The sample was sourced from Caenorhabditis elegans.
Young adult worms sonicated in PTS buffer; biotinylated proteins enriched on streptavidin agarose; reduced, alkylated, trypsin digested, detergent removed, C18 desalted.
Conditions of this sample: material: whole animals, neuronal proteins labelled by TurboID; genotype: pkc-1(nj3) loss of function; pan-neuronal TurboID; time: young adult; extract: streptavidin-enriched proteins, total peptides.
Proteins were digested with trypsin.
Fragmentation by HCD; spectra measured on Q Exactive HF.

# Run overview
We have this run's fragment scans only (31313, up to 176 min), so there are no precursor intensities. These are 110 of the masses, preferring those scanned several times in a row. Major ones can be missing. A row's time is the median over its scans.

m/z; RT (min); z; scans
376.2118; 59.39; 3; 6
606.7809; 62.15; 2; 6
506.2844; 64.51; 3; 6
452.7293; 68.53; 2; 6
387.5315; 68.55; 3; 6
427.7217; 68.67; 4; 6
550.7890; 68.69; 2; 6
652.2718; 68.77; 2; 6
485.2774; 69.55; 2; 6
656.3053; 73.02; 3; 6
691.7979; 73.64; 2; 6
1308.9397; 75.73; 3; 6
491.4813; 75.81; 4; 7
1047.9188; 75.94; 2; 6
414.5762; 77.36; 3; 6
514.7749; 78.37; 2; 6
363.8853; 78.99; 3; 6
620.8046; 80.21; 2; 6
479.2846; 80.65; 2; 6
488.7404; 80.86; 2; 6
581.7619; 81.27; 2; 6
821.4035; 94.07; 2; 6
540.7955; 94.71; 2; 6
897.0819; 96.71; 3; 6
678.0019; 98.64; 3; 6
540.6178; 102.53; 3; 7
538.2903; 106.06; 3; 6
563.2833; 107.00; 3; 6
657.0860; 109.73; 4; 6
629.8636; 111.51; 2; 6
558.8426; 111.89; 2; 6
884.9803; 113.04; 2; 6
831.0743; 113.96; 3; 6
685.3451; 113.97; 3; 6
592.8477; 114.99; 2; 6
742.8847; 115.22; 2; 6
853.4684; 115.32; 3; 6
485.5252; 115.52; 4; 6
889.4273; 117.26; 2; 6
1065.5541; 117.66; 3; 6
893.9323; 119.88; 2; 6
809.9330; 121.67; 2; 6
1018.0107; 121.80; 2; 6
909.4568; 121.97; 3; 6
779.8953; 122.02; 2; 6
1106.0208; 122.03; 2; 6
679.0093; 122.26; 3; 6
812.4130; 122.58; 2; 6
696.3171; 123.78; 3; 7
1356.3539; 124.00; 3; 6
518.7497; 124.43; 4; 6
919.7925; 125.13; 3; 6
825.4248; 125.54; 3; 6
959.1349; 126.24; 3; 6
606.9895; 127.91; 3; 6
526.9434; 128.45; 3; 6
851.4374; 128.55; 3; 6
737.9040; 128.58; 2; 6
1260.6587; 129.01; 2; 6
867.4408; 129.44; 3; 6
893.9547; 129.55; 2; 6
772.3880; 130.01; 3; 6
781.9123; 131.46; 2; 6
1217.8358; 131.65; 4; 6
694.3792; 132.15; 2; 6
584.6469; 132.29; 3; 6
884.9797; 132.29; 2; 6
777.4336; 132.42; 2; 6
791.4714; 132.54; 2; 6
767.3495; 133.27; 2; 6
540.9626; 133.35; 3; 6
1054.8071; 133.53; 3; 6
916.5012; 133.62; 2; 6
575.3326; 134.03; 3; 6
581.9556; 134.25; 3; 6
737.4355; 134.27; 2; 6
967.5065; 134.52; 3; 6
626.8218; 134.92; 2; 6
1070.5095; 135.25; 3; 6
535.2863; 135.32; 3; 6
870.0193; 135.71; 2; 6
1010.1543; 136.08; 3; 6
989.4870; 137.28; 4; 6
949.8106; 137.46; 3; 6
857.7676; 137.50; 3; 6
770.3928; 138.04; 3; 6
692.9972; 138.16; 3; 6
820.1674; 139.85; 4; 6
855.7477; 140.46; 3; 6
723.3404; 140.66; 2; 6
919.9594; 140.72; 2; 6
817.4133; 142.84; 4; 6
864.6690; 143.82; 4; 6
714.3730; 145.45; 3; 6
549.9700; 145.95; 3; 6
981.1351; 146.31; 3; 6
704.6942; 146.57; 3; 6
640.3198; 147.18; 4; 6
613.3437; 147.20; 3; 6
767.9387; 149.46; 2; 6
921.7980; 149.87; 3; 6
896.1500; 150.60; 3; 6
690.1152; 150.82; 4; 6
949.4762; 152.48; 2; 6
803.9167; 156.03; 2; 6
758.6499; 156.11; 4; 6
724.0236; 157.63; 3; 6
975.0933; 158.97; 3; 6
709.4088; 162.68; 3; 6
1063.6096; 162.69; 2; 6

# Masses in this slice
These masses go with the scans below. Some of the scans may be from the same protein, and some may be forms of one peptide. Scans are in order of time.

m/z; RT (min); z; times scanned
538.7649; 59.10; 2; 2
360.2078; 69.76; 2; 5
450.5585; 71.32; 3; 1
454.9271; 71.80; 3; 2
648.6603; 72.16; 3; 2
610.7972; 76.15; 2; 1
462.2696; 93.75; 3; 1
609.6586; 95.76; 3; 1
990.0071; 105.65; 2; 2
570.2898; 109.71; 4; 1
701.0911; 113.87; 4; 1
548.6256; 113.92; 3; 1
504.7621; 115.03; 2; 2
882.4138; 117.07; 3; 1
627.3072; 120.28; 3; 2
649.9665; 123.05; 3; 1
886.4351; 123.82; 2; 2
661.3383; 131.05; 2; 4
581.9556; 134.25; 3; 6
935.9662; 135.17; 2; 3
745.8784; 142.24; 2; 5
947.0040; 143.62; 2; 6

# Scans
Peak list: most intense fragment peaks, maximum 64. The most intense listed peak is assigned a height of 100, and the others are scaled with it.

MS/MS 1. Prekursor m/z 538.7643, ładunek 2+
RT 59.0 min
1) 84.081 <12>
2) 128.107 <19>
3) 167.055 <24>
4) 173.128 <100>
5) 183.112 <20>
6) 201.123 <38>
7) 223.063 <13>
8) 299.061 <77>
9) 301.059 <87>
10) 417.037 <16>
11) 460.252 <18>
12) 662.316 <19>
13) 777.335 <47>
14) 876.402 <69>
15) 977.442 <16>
Matched peaks: 173.13: a2, 876.40: y8, 777.34: y7, 201.12: b2, 183.11: b2-H2O, 662.32: y6, 460.25: y4, 977.44: y9
Best hit: VTVDSDTSPR
Confidence: 0.99
Protein: SH3 domain-containing protein (eps-8, A0A4V6M3U0)

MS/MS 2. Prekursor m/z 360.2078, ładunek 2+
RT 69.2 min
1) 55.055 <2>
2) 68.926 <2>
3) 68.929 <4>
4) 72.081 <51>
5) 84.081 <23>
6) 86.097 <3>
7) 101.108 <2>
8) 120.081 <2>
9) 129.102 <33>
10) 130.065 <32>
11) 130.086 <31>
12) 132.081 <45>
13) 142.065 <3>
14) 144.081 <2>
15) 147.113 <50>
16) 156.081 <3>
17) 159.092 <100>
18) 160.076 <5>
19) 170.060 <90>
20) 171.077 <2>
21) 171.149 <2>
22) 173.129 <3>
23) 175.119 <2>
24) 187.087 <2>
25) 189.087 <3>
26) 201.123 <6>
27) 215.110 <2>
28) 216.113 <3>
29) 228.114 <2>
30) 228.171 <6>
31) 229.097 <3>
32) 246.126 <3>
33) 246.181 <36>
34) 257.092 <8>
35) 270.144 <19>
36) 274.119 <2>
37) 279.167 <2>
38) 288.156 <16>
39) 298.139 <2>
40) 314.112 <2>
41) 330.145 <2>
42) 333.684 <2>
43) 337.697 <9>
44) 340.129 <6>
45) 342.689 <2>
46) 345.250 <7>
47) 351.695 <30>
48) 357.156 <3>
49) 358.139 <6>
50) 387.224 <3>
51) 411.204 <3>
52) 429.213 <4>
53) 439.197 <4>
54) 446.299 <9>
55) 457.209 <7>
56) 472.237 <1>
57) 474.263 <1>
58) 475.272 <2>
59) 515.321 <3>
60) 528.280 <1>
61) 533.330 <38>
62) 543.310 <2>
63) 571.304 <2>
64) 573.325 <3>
Matched peaks: none made
Best hit: no confident match

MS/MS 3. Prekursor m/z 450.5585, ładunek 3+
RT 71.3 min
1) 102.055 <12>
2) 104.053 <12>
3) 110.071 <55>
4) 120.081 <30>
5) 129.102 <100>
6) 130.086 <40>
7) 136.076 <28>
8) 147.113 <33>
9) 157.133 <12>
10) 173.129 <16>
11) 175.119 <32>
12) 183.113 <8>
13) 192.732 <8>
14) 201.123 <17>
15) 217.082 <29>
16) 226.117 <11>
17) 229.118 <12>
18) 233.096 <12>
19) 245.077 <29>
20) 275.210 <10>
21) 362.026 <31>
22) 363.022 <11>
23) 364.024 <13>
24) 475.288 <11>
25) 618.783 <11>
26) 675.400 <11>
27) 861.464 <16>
Matched peaks: 129.10: y1-H2O, 130.09: y1-NH3, 147.11: y1, 201.12: a2, 861.46: y8, 229.12: b2, 104.05: imm M, 102.06: imm E, 475.29: y4, 675.40: y6, 618.78: y11²⁺, 275.21: y2
Best hit: LDEMDASLAEKK
Confidence: 0.99
Protein: ABC transporter domain-containing protein (abcf-2, G5EFG4)

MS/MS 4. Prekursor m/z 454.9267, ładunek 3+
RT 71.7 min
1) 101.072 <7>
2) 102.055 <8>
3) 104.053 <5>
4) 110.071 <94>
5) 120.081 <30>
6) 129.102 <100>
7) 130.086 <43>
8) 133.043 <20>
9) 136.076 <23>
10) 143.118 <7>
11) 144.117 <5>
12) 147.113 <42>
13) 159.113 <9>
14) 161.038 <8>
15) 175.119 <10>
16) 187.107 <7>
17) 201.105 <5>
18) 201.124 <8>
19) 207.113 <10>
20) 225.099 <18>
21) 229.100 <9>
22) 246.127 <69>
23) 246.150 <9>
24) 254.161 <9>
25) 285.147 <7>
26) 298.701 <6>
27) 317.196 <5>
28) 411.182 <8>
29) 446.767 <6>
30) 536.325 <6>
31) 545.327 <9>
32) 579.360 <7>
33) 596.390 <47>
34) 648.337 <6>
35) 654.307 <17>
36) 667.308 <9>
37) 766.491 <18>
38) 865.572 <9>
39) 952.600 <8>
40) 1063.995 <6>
Matched peaks: 129.10: y1-H2O, 110.07: imm H, 246.13: a2, 596.39: y5, 130.09: y1-NH3, 147.11: y1, 133.04: a1, 225.10: HS internal, 766.49: y7, 654.31: b6, 545.33: y10²⁺, 159.11: SV-CO internal, 254.16: PR internal, 865.57: y8, 411.18: b3, 952.60: y9, 579.36: y5-NH3, 187.11: SV internal, 536.33: y10-H2O²⁺, 298.70: y5²⁺
Best hit: C[+57.0215]IHSVGLPRPVK
Confidence: 0.99
Protein: Phosphoenolpyruvate carboxykinase [GTP] (pck-2, O02286)

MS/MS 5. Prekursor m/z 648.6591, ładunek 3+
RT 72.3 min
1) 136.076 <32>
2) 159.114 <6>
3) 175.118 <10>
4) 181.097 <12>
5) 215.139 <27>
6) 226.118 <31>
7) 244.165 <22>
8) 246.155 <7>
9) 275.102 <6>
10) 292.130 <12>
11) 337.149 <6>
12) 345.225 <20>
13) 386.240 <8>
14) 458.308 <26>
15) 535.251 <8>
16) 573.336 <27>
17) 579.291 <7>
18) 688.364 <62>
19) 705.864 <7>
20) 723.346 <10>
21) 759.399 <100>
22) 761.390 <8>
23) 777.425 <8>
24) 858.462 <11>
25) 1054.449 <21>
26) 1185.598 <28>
Matched peaks: 759.40: y7, 688.36: y6, 226.12: PQ internal, 573.34: y5, 458.31: y4, 345.23: y3, 858.46: y8, 175.12: y1, 535.25: b10-NH3²⁺, 386.24: b3, 246.16: y2
Best hit: KKEPQGTDDSVADDIVAR
Confidence: 0.99
Protein: Probable serine--tRNA ligase, cytoplasmic (sars-1, Q18678)

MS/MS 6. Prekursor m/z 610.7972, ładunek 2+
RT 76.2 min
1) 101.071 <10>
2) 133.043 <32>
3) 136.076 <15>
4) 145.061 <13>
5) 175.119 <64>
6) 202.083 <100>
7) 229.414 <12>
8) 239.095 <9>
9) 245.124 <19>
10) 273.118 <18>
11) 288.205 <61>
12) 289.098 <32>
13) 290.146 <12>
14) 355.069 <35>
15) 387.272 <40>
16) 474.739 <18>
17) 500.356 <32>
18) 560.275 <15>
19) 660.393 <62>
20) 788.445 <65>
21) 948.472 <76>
Matched peaks: 202.08: b3, 948.47: y7, 788.45: y6, 175.12: y1, 660.39: y5, 288.21: y2, 387.27: y3, 500.36: y4, 133.04: imm C(cam), 289.10: C[+57.0215]Q internal, 245.12: a4, 273.12: b4, 474.74: y7²⁺, 145.06: b2, 101.07: imm Q
Best hit: SGGAC[+57.0215]QC[+57.0215]LVLR
Confidence: 0.99
Protein: Uncharacterized protein ZK1307.1 (ZK1307.1, Q09359)

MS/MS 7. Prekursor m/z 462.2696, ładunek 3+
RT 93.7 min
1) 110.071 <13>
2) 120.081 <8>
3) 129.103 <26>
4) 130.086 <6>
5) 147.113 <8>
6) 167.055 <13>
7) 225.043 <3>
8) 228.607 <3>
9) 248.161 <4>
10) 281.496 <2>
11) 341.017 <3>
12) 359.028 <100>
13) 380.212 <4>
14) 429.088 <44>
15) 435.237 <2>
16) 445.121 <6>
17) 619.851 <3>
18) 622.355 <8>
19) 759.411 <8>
Matched peaks: 129.10: y1-H2O, 110.07: imm H, 622.36: y6, 120.08: imm F, 147.11: y1, 759.41: y7, 130.09: y1-NH3, 248.16: y2, 380.21: y7²⁺, 619.85: b12²⁺
Best hit: KAAEILHGLGFTK
Confidence: 0.90
Protein: ABC transporter domain-containing protein (abcf-2, G5EFG4)

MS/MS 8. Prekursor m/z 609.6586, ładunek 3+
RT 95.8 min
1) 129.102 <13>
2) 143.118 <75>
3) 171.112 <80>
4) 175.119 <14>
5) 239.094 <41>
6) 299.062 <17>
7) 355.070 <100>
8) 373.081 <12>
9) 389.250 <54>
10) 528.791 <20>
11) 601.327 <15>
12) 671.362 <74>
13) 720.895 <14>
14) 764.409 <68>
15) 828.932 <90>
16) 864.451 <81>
Matched peaks: 828.93: y15²⁺, 864.45: y16²⁺, 171.11: b2, 143.12: a2, 671.36: y12²⁺, 764.41: y14²⁺, 389.25: y3, 528.79: y9²⁺, 601.33: y5, 175.12: y1, 720.90: y13²⁺
Best hit: VAESVGIDRGEIPDLTR
Confidence: 0.99
Protein: Phosphatidylinositol-binding clathrin assembly protein unc-11 (unc-11, Q9XZI6)

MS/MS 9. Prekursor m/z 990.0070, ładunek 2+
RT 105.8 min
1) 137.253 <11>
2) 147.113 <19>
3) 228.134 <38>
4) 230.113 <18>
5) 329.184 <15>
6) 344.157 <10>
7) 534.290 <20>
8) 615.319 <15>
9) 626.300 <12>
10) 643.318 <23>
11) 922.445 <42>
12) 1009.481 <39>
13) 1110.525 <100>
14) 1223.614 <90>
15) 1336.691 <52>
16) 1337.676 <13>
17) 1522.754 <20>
Matched peaks: none made
Best hit: none found

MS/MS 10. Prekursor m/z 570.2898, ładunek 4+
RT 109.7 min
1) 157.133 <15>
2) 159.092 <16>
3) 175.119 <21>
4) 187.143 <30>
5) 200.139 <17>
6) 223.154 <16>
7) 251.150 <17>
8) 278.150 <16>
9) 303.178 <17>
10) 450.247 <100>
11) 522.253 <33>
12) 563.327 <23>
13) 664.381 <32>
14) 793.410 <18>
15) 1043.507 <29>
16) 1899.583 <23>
Matched peaks: 450.25: y4, 522.25: b10²⁺, 664.38: y6, 1043.51: b10, 563.33: y5, 175.12: y1, 793.41: y7, 251.15: b2, 303.18: y3, 223.15: a2
Best hit: HINPTGHTNAPPTFETLFGAR
Confidence: 0.90
Protein: Cuticle collagen 19 (col-19, P18835)

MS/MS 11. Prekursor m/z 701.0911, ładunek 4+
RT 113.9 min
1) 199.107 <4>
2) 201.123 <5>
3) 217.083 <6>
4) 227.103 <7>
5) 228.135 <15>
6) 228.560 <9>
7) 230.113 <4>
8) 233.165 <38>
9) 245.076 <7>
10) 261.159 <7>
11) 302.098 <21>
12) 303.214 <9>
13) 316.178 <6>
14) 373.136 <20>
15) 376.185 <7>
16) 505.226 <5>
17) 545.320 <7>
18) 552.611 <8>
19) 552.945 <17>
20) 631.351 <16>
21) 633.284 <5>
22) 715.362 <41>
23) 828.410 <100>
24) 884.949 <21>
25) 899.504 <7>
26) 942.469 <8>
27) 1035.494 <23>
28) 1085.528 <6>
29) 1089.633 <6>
Matched peaks: 828.41: y14²⁺, 715.36: y12²⁺, 233.17: a2, 1035.49: y18²⁺, 884.95: y15²⁺, 302.10: GED internal, 373.14: DEQ internal, 631.35: y5, 228.14: QV internal, 303.21: y2, 552.61: y14³⁺, 942.47: y16²⁺, 261.16: b2, 245.08: DE internal, 227.10: PE internal, 376.19: b3, 217.08: DE-CO internal, 316.18: y5²⁺, 633.28: b5, 505.23: b4, 199.11: PE-CO internal
Best hit: FLDEQVGEDLPEPVRAEMDAQEKR
Confidence: 0.90
Protein: Phosphoenolpyruvate carboxykinase [GTP] (pck-2, O02286)

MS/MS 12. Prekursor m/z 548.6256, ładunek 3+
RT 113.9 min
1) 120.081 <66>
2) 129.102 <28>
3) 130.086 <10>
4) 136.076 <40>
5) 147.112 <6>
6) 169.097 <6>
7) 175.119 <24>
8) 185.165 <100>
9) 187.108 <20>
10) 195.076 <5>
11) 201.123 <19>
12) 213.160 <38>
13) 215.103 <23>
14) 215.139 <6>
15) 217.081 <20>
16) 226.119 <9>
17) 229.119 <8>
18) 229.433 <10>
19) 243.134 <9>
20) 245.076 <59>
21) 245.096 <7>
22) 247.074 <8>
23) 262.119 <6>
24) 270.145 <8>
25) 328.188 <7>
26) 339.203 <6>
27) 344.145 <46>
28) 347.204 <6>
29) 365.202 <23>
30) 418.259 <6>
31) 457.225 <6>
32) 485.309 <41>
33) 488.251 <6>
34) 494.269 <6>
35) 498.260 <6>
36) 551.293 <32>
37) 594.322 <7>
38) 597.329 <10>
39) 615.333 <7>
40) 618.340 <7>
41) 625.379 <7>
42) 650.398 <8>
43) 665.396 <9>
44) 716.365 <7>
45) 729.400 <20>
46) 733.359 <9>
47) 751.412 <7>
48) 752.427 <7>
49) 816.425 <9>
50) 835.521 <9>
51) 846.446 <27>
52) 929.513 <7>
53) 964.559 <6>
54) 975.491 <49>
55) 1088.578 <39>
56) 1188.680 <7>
Matched peaks: 185.17: a2, 975.49: y7, 344.15: VDE internal, 1088.58: y8, 213.16: b2, 846.45: y6, 175.12: y1, 733.36: y5, 618.34: y4, 716.37: y11²⁺, 594.32: y9²⁺, 328.19: b3, 488.25: y7²⁺, 457.23: b4
Best hit: LVDEVIELDEKWR
Confidence: 0.99
Protein: Probable serine--tRNA ligase, cytoplasmic (sars-1, Q18678)

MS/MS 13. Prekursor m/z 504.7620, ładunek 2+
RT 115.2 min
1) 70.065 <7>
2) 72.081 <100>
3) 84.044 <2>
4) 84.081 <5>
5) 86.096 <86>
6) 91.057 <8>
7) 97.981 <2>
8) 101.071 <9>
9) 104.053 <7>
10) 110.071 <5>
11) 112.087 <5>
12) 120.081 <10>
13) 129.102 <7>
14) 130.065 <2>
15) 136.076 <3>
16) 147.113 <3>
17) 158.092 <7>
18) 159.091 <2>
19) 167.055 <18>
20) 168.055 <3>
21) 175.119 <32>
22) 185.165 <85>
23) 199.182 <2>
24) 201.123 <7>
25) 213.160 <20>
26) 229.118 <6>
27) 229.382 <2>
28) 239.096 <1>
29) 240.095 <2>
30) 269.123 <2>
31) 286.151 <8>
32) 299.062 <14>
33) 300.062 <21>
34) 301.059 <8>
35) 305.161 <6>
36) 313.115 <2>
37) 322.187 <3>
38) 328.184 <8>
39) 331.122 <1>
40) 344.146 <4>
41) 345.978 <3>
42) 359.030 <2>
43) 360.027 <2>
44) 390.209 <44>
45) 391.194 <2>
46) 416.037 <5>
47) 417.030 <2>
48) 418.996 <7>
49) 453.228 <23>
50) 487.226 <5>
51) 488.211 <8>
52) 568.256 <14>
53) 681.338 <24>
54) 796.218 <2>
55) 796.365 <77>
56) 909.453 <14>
Matched peaks: 72.08: imm V, 86.10: imm L/I, 185.17: a2, 796.37: y6, 175.12: y1, 681.34: y5, 453.23: y3, 213.16: b2, 568.26: y4, 909.45: y7, 120.08: imm F, 328.18: b3, 158.09: y1-NH3, 201.12: LD-CO internal, 104.05: imm M, 305.16: y2-NH3, 229.12: LD internal, 112.09: imm R-NH3, 344.15: DID internal, 322.19: y2
Best hit: VLDIDMFR
Confidence: 0.99
Protein: Probable serine--tRNA ligase, cytoplasmic (sars-1, Q18678)

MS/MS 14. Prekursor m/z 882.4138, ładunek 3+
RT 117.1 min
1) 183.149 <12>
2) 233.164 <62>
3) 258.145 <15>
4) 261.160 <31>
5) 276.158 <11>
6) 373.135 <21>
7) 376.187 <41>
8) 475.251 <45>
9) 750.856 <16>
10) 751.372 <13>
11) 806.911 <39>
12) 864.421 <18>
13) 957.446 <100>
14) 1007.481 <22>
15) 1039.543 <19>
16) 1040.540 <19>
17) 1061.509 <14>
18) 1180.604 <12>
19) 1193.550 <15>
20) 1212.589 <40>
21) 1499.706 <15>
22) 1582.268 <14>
Compared with scan 11, the neutral mass is about 156.12 Da lighter. The peaks in common include scan 11's b2 and b3. Shifted by that mass, divided by the ion's charge: scan 11's y16²⁺ to 864.42 (y15²⁺ here), y18²⁺ to 957.45 (y17²⁺ here).
Matched peaks: 957.45: y17²⁺, 233.16: a2, 475.25: y4, 376.19: b3, 806.91: y14²⁺, 261.16: b2, 373.14: DEQ internal, 864.42: y15²⁺, 258.15: y2-H2O, 1499.71: y13, 276.16: y2
Best hit: FLDEQVGEDLPEPVRAEMDAQEK
Confidence: 0.90
Protein: Phosphoenolpyruvate carboxykinase [GTP] (pck-2, O02286)

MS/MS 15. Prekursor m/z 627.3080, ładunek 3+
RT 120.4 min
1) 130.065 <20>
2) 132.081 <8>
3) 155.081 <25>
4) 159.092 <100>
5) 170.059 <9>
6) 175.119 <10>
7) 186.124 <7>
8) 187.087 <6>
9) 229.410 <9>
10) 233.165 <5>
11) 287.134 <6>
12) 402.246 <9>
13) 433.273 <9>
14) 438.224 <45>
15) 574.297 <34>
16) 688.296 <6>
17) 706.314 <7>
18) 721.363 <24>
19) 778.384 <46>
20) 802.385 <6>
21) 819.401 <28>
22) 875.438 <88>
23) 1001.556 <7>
Matched peaks: 159.09: imm W, 875.44: y8, 778.38: y7, 438.22: y8²⁺, 574.30: y5, 819.40: b7, 155.08: PG internal, 721.36: y6, 175.12: y1, 402.25: y3, 706.31: b6
Best hit: DSNNKFLWPGFGDNIR
Confidence: 0.99
Protein: Phosphoenolpyruvate carboxykinase [GTP] (pck-2, O02286)

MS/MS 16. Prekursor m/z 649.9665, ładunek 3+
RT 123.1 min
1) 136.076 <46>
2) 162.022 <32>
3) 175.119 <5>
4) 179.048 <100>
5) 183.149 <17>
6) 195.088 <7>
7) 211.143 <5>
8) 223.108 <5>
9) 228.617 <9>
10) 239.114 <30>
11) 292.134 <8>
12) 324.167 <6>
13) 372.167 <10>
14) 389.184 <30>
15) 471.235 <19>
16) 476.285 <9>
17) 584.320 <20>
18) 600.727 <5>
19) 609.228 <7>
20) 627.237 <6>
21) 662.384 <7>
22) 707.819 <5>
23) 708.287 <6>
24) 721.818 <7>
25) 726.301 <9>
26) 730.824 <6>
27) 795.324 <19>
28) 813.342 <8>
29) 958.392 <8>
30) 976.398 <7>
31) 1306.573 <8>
Matched peaks: 179.05: y1, 136.08: imm Y, 389.18: y3, 239.11: b2, 471.24: FSHV internal, 795.32: b8-H2O, 183.15: PI-CO internal, 372.17: FSH internal, 726.30: b7, 813.34: b8, 958.39: b9-H2O, 1306.57: b12-NH3, 292.13: y2, 609.23: b6-H2O, 976.40: b9, 721.82: b13-H2O²⁺, 708.29: b7-H2O, 627.24: b6, 730.82: b13²⁺, 324.17: SHV internal, 211.14: PI internal
Best hit: THN[+0.9840]GESVSYLFSHVPIC[+57.0215]
Confidence: 0.90
Protein: ribose-phosphate diphosphokinase (prps-1, Q6AHR3)

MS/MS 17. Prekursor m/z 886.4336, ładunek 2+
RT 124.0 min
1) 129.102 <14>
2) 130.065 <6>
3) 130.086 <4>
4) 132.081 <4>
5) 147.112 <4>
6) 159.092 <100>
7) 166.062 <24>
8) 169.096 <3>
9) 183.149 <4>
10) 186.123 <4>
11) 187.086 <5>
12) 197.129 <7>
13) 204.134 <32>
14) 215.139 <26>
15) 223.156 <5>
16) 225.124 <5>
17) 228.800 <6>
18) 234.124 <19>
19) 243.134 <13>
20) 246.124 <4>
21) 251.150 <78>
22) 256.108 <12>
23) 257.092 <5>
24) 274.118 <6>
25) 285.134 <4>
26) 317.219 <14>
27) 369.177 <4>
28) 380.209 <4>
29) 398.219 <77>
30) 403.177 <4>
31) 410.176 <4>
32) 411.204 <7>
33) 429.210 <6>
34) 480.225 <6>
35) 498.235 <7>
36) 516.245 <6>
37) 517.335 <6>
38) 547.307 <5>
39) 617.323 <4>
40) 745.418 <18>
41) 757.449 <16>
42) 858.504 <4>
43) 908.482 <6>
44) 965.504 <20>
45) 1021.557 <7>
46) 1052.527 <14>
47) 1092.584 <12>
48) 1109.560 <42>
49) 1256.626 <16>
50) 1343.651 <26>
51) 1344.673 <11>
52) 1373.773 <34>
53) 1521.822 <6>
Matched peaks: 159.09: imm W, 1109.56: y12, 204.13: y2, 215.14: a2, 1343.65: y14, 965.50: y10, 745.42: y8, 1256.63: y13, 317.22: y3, 129.10: y1-H2O, 1052.53: y11, 243.13: b2, 256.11: WS-H2O internal, 498.24: b4-H2O, 411.20: b3-H2O, 516.25: b4, 517.34: y5, 274.12: WS internal, 908.48: y9, 429.21: b3, 225.12: b2-H2O, 246.12: WS-CO internal, 147.11: y1, 130.09: y1-NH3, 186.12: y2-H2O
Best hit: EIWSFGSGYGGNSLLGK
Confidence: 0.50
Alternative assignments: EIWSFGSGYGGNSILGK, 0.50
These differ only by I and L, which have the same mass.
Protein: Phosphoenolpyruvate carboxykinase [GTP] (pck-2, O02286)

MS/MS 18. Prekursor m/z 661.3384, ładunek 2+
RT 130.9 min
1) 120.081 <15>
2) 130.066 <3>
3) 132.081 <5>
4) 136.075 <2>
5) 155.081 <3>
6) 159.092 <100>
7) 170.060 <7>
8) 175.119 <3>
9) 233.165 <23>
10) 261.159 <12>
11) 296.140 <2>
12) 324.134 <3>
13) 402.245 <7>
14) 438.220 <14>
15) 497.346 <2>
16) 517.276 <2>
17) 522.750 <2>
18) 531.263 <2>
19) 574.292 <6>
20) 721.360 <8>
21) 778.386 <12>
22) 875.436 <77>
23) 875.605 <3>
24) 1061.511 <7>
Against scan 15, the neutral mass is about 558.24 Da lighter. Recurring here: scan 15's y1, y3, y5, y6, y7, y8 and y8²⁺. Moved by the same mass: that scan's b7 to 261.16 (b2 here).
Matched peaks: 159.09: imm W, 875.44: y8, 233.17: a2, 120.08: imm F, 438.22: y8²⁺, 261.16: b2, 778.39: y7, 721.36: y6, 402.25: y3, 1061.51: y9, 574.29: y5, 175.12: y1, 155.08: PG internal, 531.26: y9²⁺, 522.75: y9-NH3²⁺, 517.28: y4
Best hit: FLWPGFGDNIR
Confidence: 0.99
Protein: Phosphoenolpyruvate carboxykinase [GTP] (pck-2, O02286)

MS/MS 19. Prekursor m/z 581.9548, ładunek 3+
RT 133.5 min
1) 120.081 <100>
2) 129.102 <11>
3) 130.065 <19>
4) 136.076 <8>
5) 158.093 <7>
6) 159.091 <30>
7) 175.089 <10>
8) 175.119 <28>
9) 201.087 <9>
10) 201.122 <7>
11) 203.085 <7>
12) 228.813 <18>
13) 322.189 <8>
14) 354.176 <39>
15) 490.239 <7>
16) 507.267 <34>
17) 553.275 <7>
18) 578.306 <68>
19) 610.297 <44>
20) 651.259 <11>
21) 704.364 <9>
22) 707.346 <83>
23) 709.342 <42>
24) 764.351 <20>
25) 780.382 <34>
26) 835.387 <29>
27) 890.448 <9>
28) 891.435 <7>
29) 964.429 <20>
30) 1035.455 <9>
Matched peaks: 120.08: imm F, 707.35: y7, 610.30: y6, 354.18: y7²⁺, 159.09: imm W, 175.12: y1, 704.36: b6, 890.45: b7, 201.09: EA internal, 136.08: imm Y, 158.09: y1-NH3, 553.28: y5, 490.24: y13³⁺
Best hit: KFDLEAWFPGSGAYR
Confidence: 0.90
Protein: Probable serine--tRNA ligase, cytoplasmic (sars-1, Q18678)

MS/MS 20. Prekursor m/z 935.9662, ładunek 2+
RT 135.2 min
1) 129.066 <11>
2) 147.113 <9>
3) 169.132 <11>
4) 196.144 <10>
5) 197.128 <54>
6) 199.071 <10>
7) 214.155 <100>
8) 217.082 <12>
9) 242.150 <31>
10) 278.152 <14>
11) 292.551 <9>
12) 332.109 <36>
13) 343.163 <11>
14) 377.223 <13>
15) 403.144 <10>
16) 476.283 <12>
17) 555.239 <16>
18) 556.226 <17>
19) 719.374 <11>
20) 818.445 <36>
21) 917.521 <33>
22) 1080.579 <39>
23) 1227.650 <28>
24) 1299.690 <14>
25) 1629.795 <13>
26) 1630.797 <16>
Matched peaks: 214.16: a2, 1080.58: y9, 332.11: SED internal, 818.45: y7, 917.52: y8, 242.15: b2, 1227.65: y10, 556.23: b5-NH3, 1630.80: y14+i, 555.24: b5-H2O, 278.15: y2, 1629.80: y14, 377.22: y3, 217.08: SE internal, 476.28: y4, 719.37: y6, 343.16: VNE internal, 199.07: SE-H2O internal, 403.14: SEDA internal, 147.11: y1
Best hit: QISEDAFYVVNEVVMK
Confidence: 0.99
Protein: Phosphoenolpyruvate carboxykinase [GTP] (pck-2, O02286)

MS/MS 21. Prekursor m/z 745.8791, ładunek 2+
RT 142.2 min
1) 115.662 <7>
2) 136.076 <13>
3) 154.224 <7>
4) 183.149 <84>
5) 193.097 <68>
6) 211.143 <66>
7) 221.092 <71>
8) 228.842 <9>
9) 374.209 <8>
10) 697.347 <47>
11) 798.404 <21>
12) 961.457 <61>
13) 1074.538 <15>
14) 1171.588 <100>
Matched peaks: 1171.59: y9, 183.15: PL-CO internal, 221.09: b2, 193.10: a2, 211.14: PL internal, 961.46: y7, 697.35: y5, 798.40: y6, 1074.54: y8, 136.08: imm Y, 374.21: PLY internal
Best hit: GYVPLYTPFFMR
Confidence: 0.99
Protein: Probable serine--tRNA ligase, cytoplasmic (sars-1, Q18678)

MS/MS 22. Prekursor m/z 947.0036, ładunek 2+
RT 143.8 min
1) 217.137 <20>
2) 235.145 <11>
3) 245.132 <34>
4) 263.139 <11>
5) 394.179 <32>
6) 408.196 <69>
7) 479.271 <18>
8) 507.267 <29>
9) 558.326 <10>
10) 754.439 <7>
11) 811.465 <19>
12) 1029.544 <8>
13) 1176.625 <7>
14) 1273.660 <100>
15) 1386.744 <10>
Matched peaks: 1273.66: y13, 408.20: b3, 245.13: b2, 394.18: MYV internal, 507.27: b4, 217.14: a2, 811.47: y9, 479.27: a4, 235.15: YV-CO internal, 263.14: YV internal, 558.33: y6, 1386.74: y14, 1029.54: y11, 1176.63: y12, 754.44: y8
Best hit: IMYVIPFSMGPVGGPLSK
Confidence: 0.99
Protein: Phosphoenolpyruvate carboxykinase [GTP] (pck-2, O02286)

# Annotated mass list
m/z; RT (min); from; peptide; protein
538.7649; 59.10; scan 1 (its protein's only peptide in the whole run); VTVDSDTSPR; eps-8 (rests on one peptide)
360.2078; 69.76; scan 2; not assigned; -
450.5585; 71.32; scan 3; LDEMDASLAEKK; abcf-2
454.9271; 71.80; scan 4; C[+57.0215]IHSVGLPRPVK; pck-2
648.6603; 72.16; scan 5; KKEPQGTDDSVADDIVAR; sars-1
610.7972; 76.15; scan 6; SGGAC[+57.0215]QC[+57.0215]LVLR; ZK1307.1
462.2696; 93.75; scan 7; KAAEILHGLGFTK; abcf-2
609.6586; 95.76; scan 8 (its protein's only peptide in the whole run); VAESVGIDRGEIPDLTR; unc-11 (rests on one peptide)
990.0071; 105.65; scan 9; not assigned; -
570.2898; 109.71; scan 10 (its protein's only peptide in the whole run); HINPTGHTNAPPTFETLFGAR; col-19 (rests on one peptide)
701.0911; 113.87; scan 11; FLDEQVGEDLPEPVRAEMDAQEKR; pck-2
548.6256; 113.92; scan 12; LVDEVIELDEKWR; sars-1
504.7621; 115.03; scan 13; VLDIDMFR; sars-1
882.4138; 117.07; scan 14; FLDEQVGEDLPEPVRAEMDAQEK; pck-2
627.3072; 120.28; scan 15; DSNNKFLWPGFGDNIR; pck-2
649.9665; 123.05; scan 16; THN[+0.9840]GESVSYLFSHVPIC[+57.0215]; prps-1
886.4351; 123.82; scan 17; EIWSFGSGYGGNSLLGK (I or L uncertain); pck-2
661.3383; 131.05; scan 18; FLWPGFGDNIR; pck-2
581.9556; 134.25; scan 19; KFDLEAWFPGSGAYR; sars-1
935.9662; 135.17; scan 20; QISEDAFYVVNEVVMK; pck-2
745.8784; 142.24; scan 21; GYVPLYTPFFMR; sars-1
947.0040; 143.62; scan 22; IMYVIPFSMGPVGGPLSK; pck-2

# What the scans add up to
- Scans 3 and 7: 2 peptides of ABC transporter domain-containing protein (abcf-2, G5EFG4). These scans cover residues 194-217 of its 622 residues.
- Scans 4, 11, 14, 15, 17, 18, 20 and 22: 8 peptides of Phosphoenolpyruvate carboxykinase [GTP] (pck-2, O02286). These scans cover residues 23-38, 169-186, 223-234, 258-274, 551-566 and 627-650 of its 654 residues.
- Scans 5, 12, 13, 19 and 21: 5 peptides of Probable serine--tRNA ligase, cytoplasmic (sars-1, Q18678). These scans cover residues 2-9, 32-44, 70-87, 219-230 and 376-390 of its 487 residues.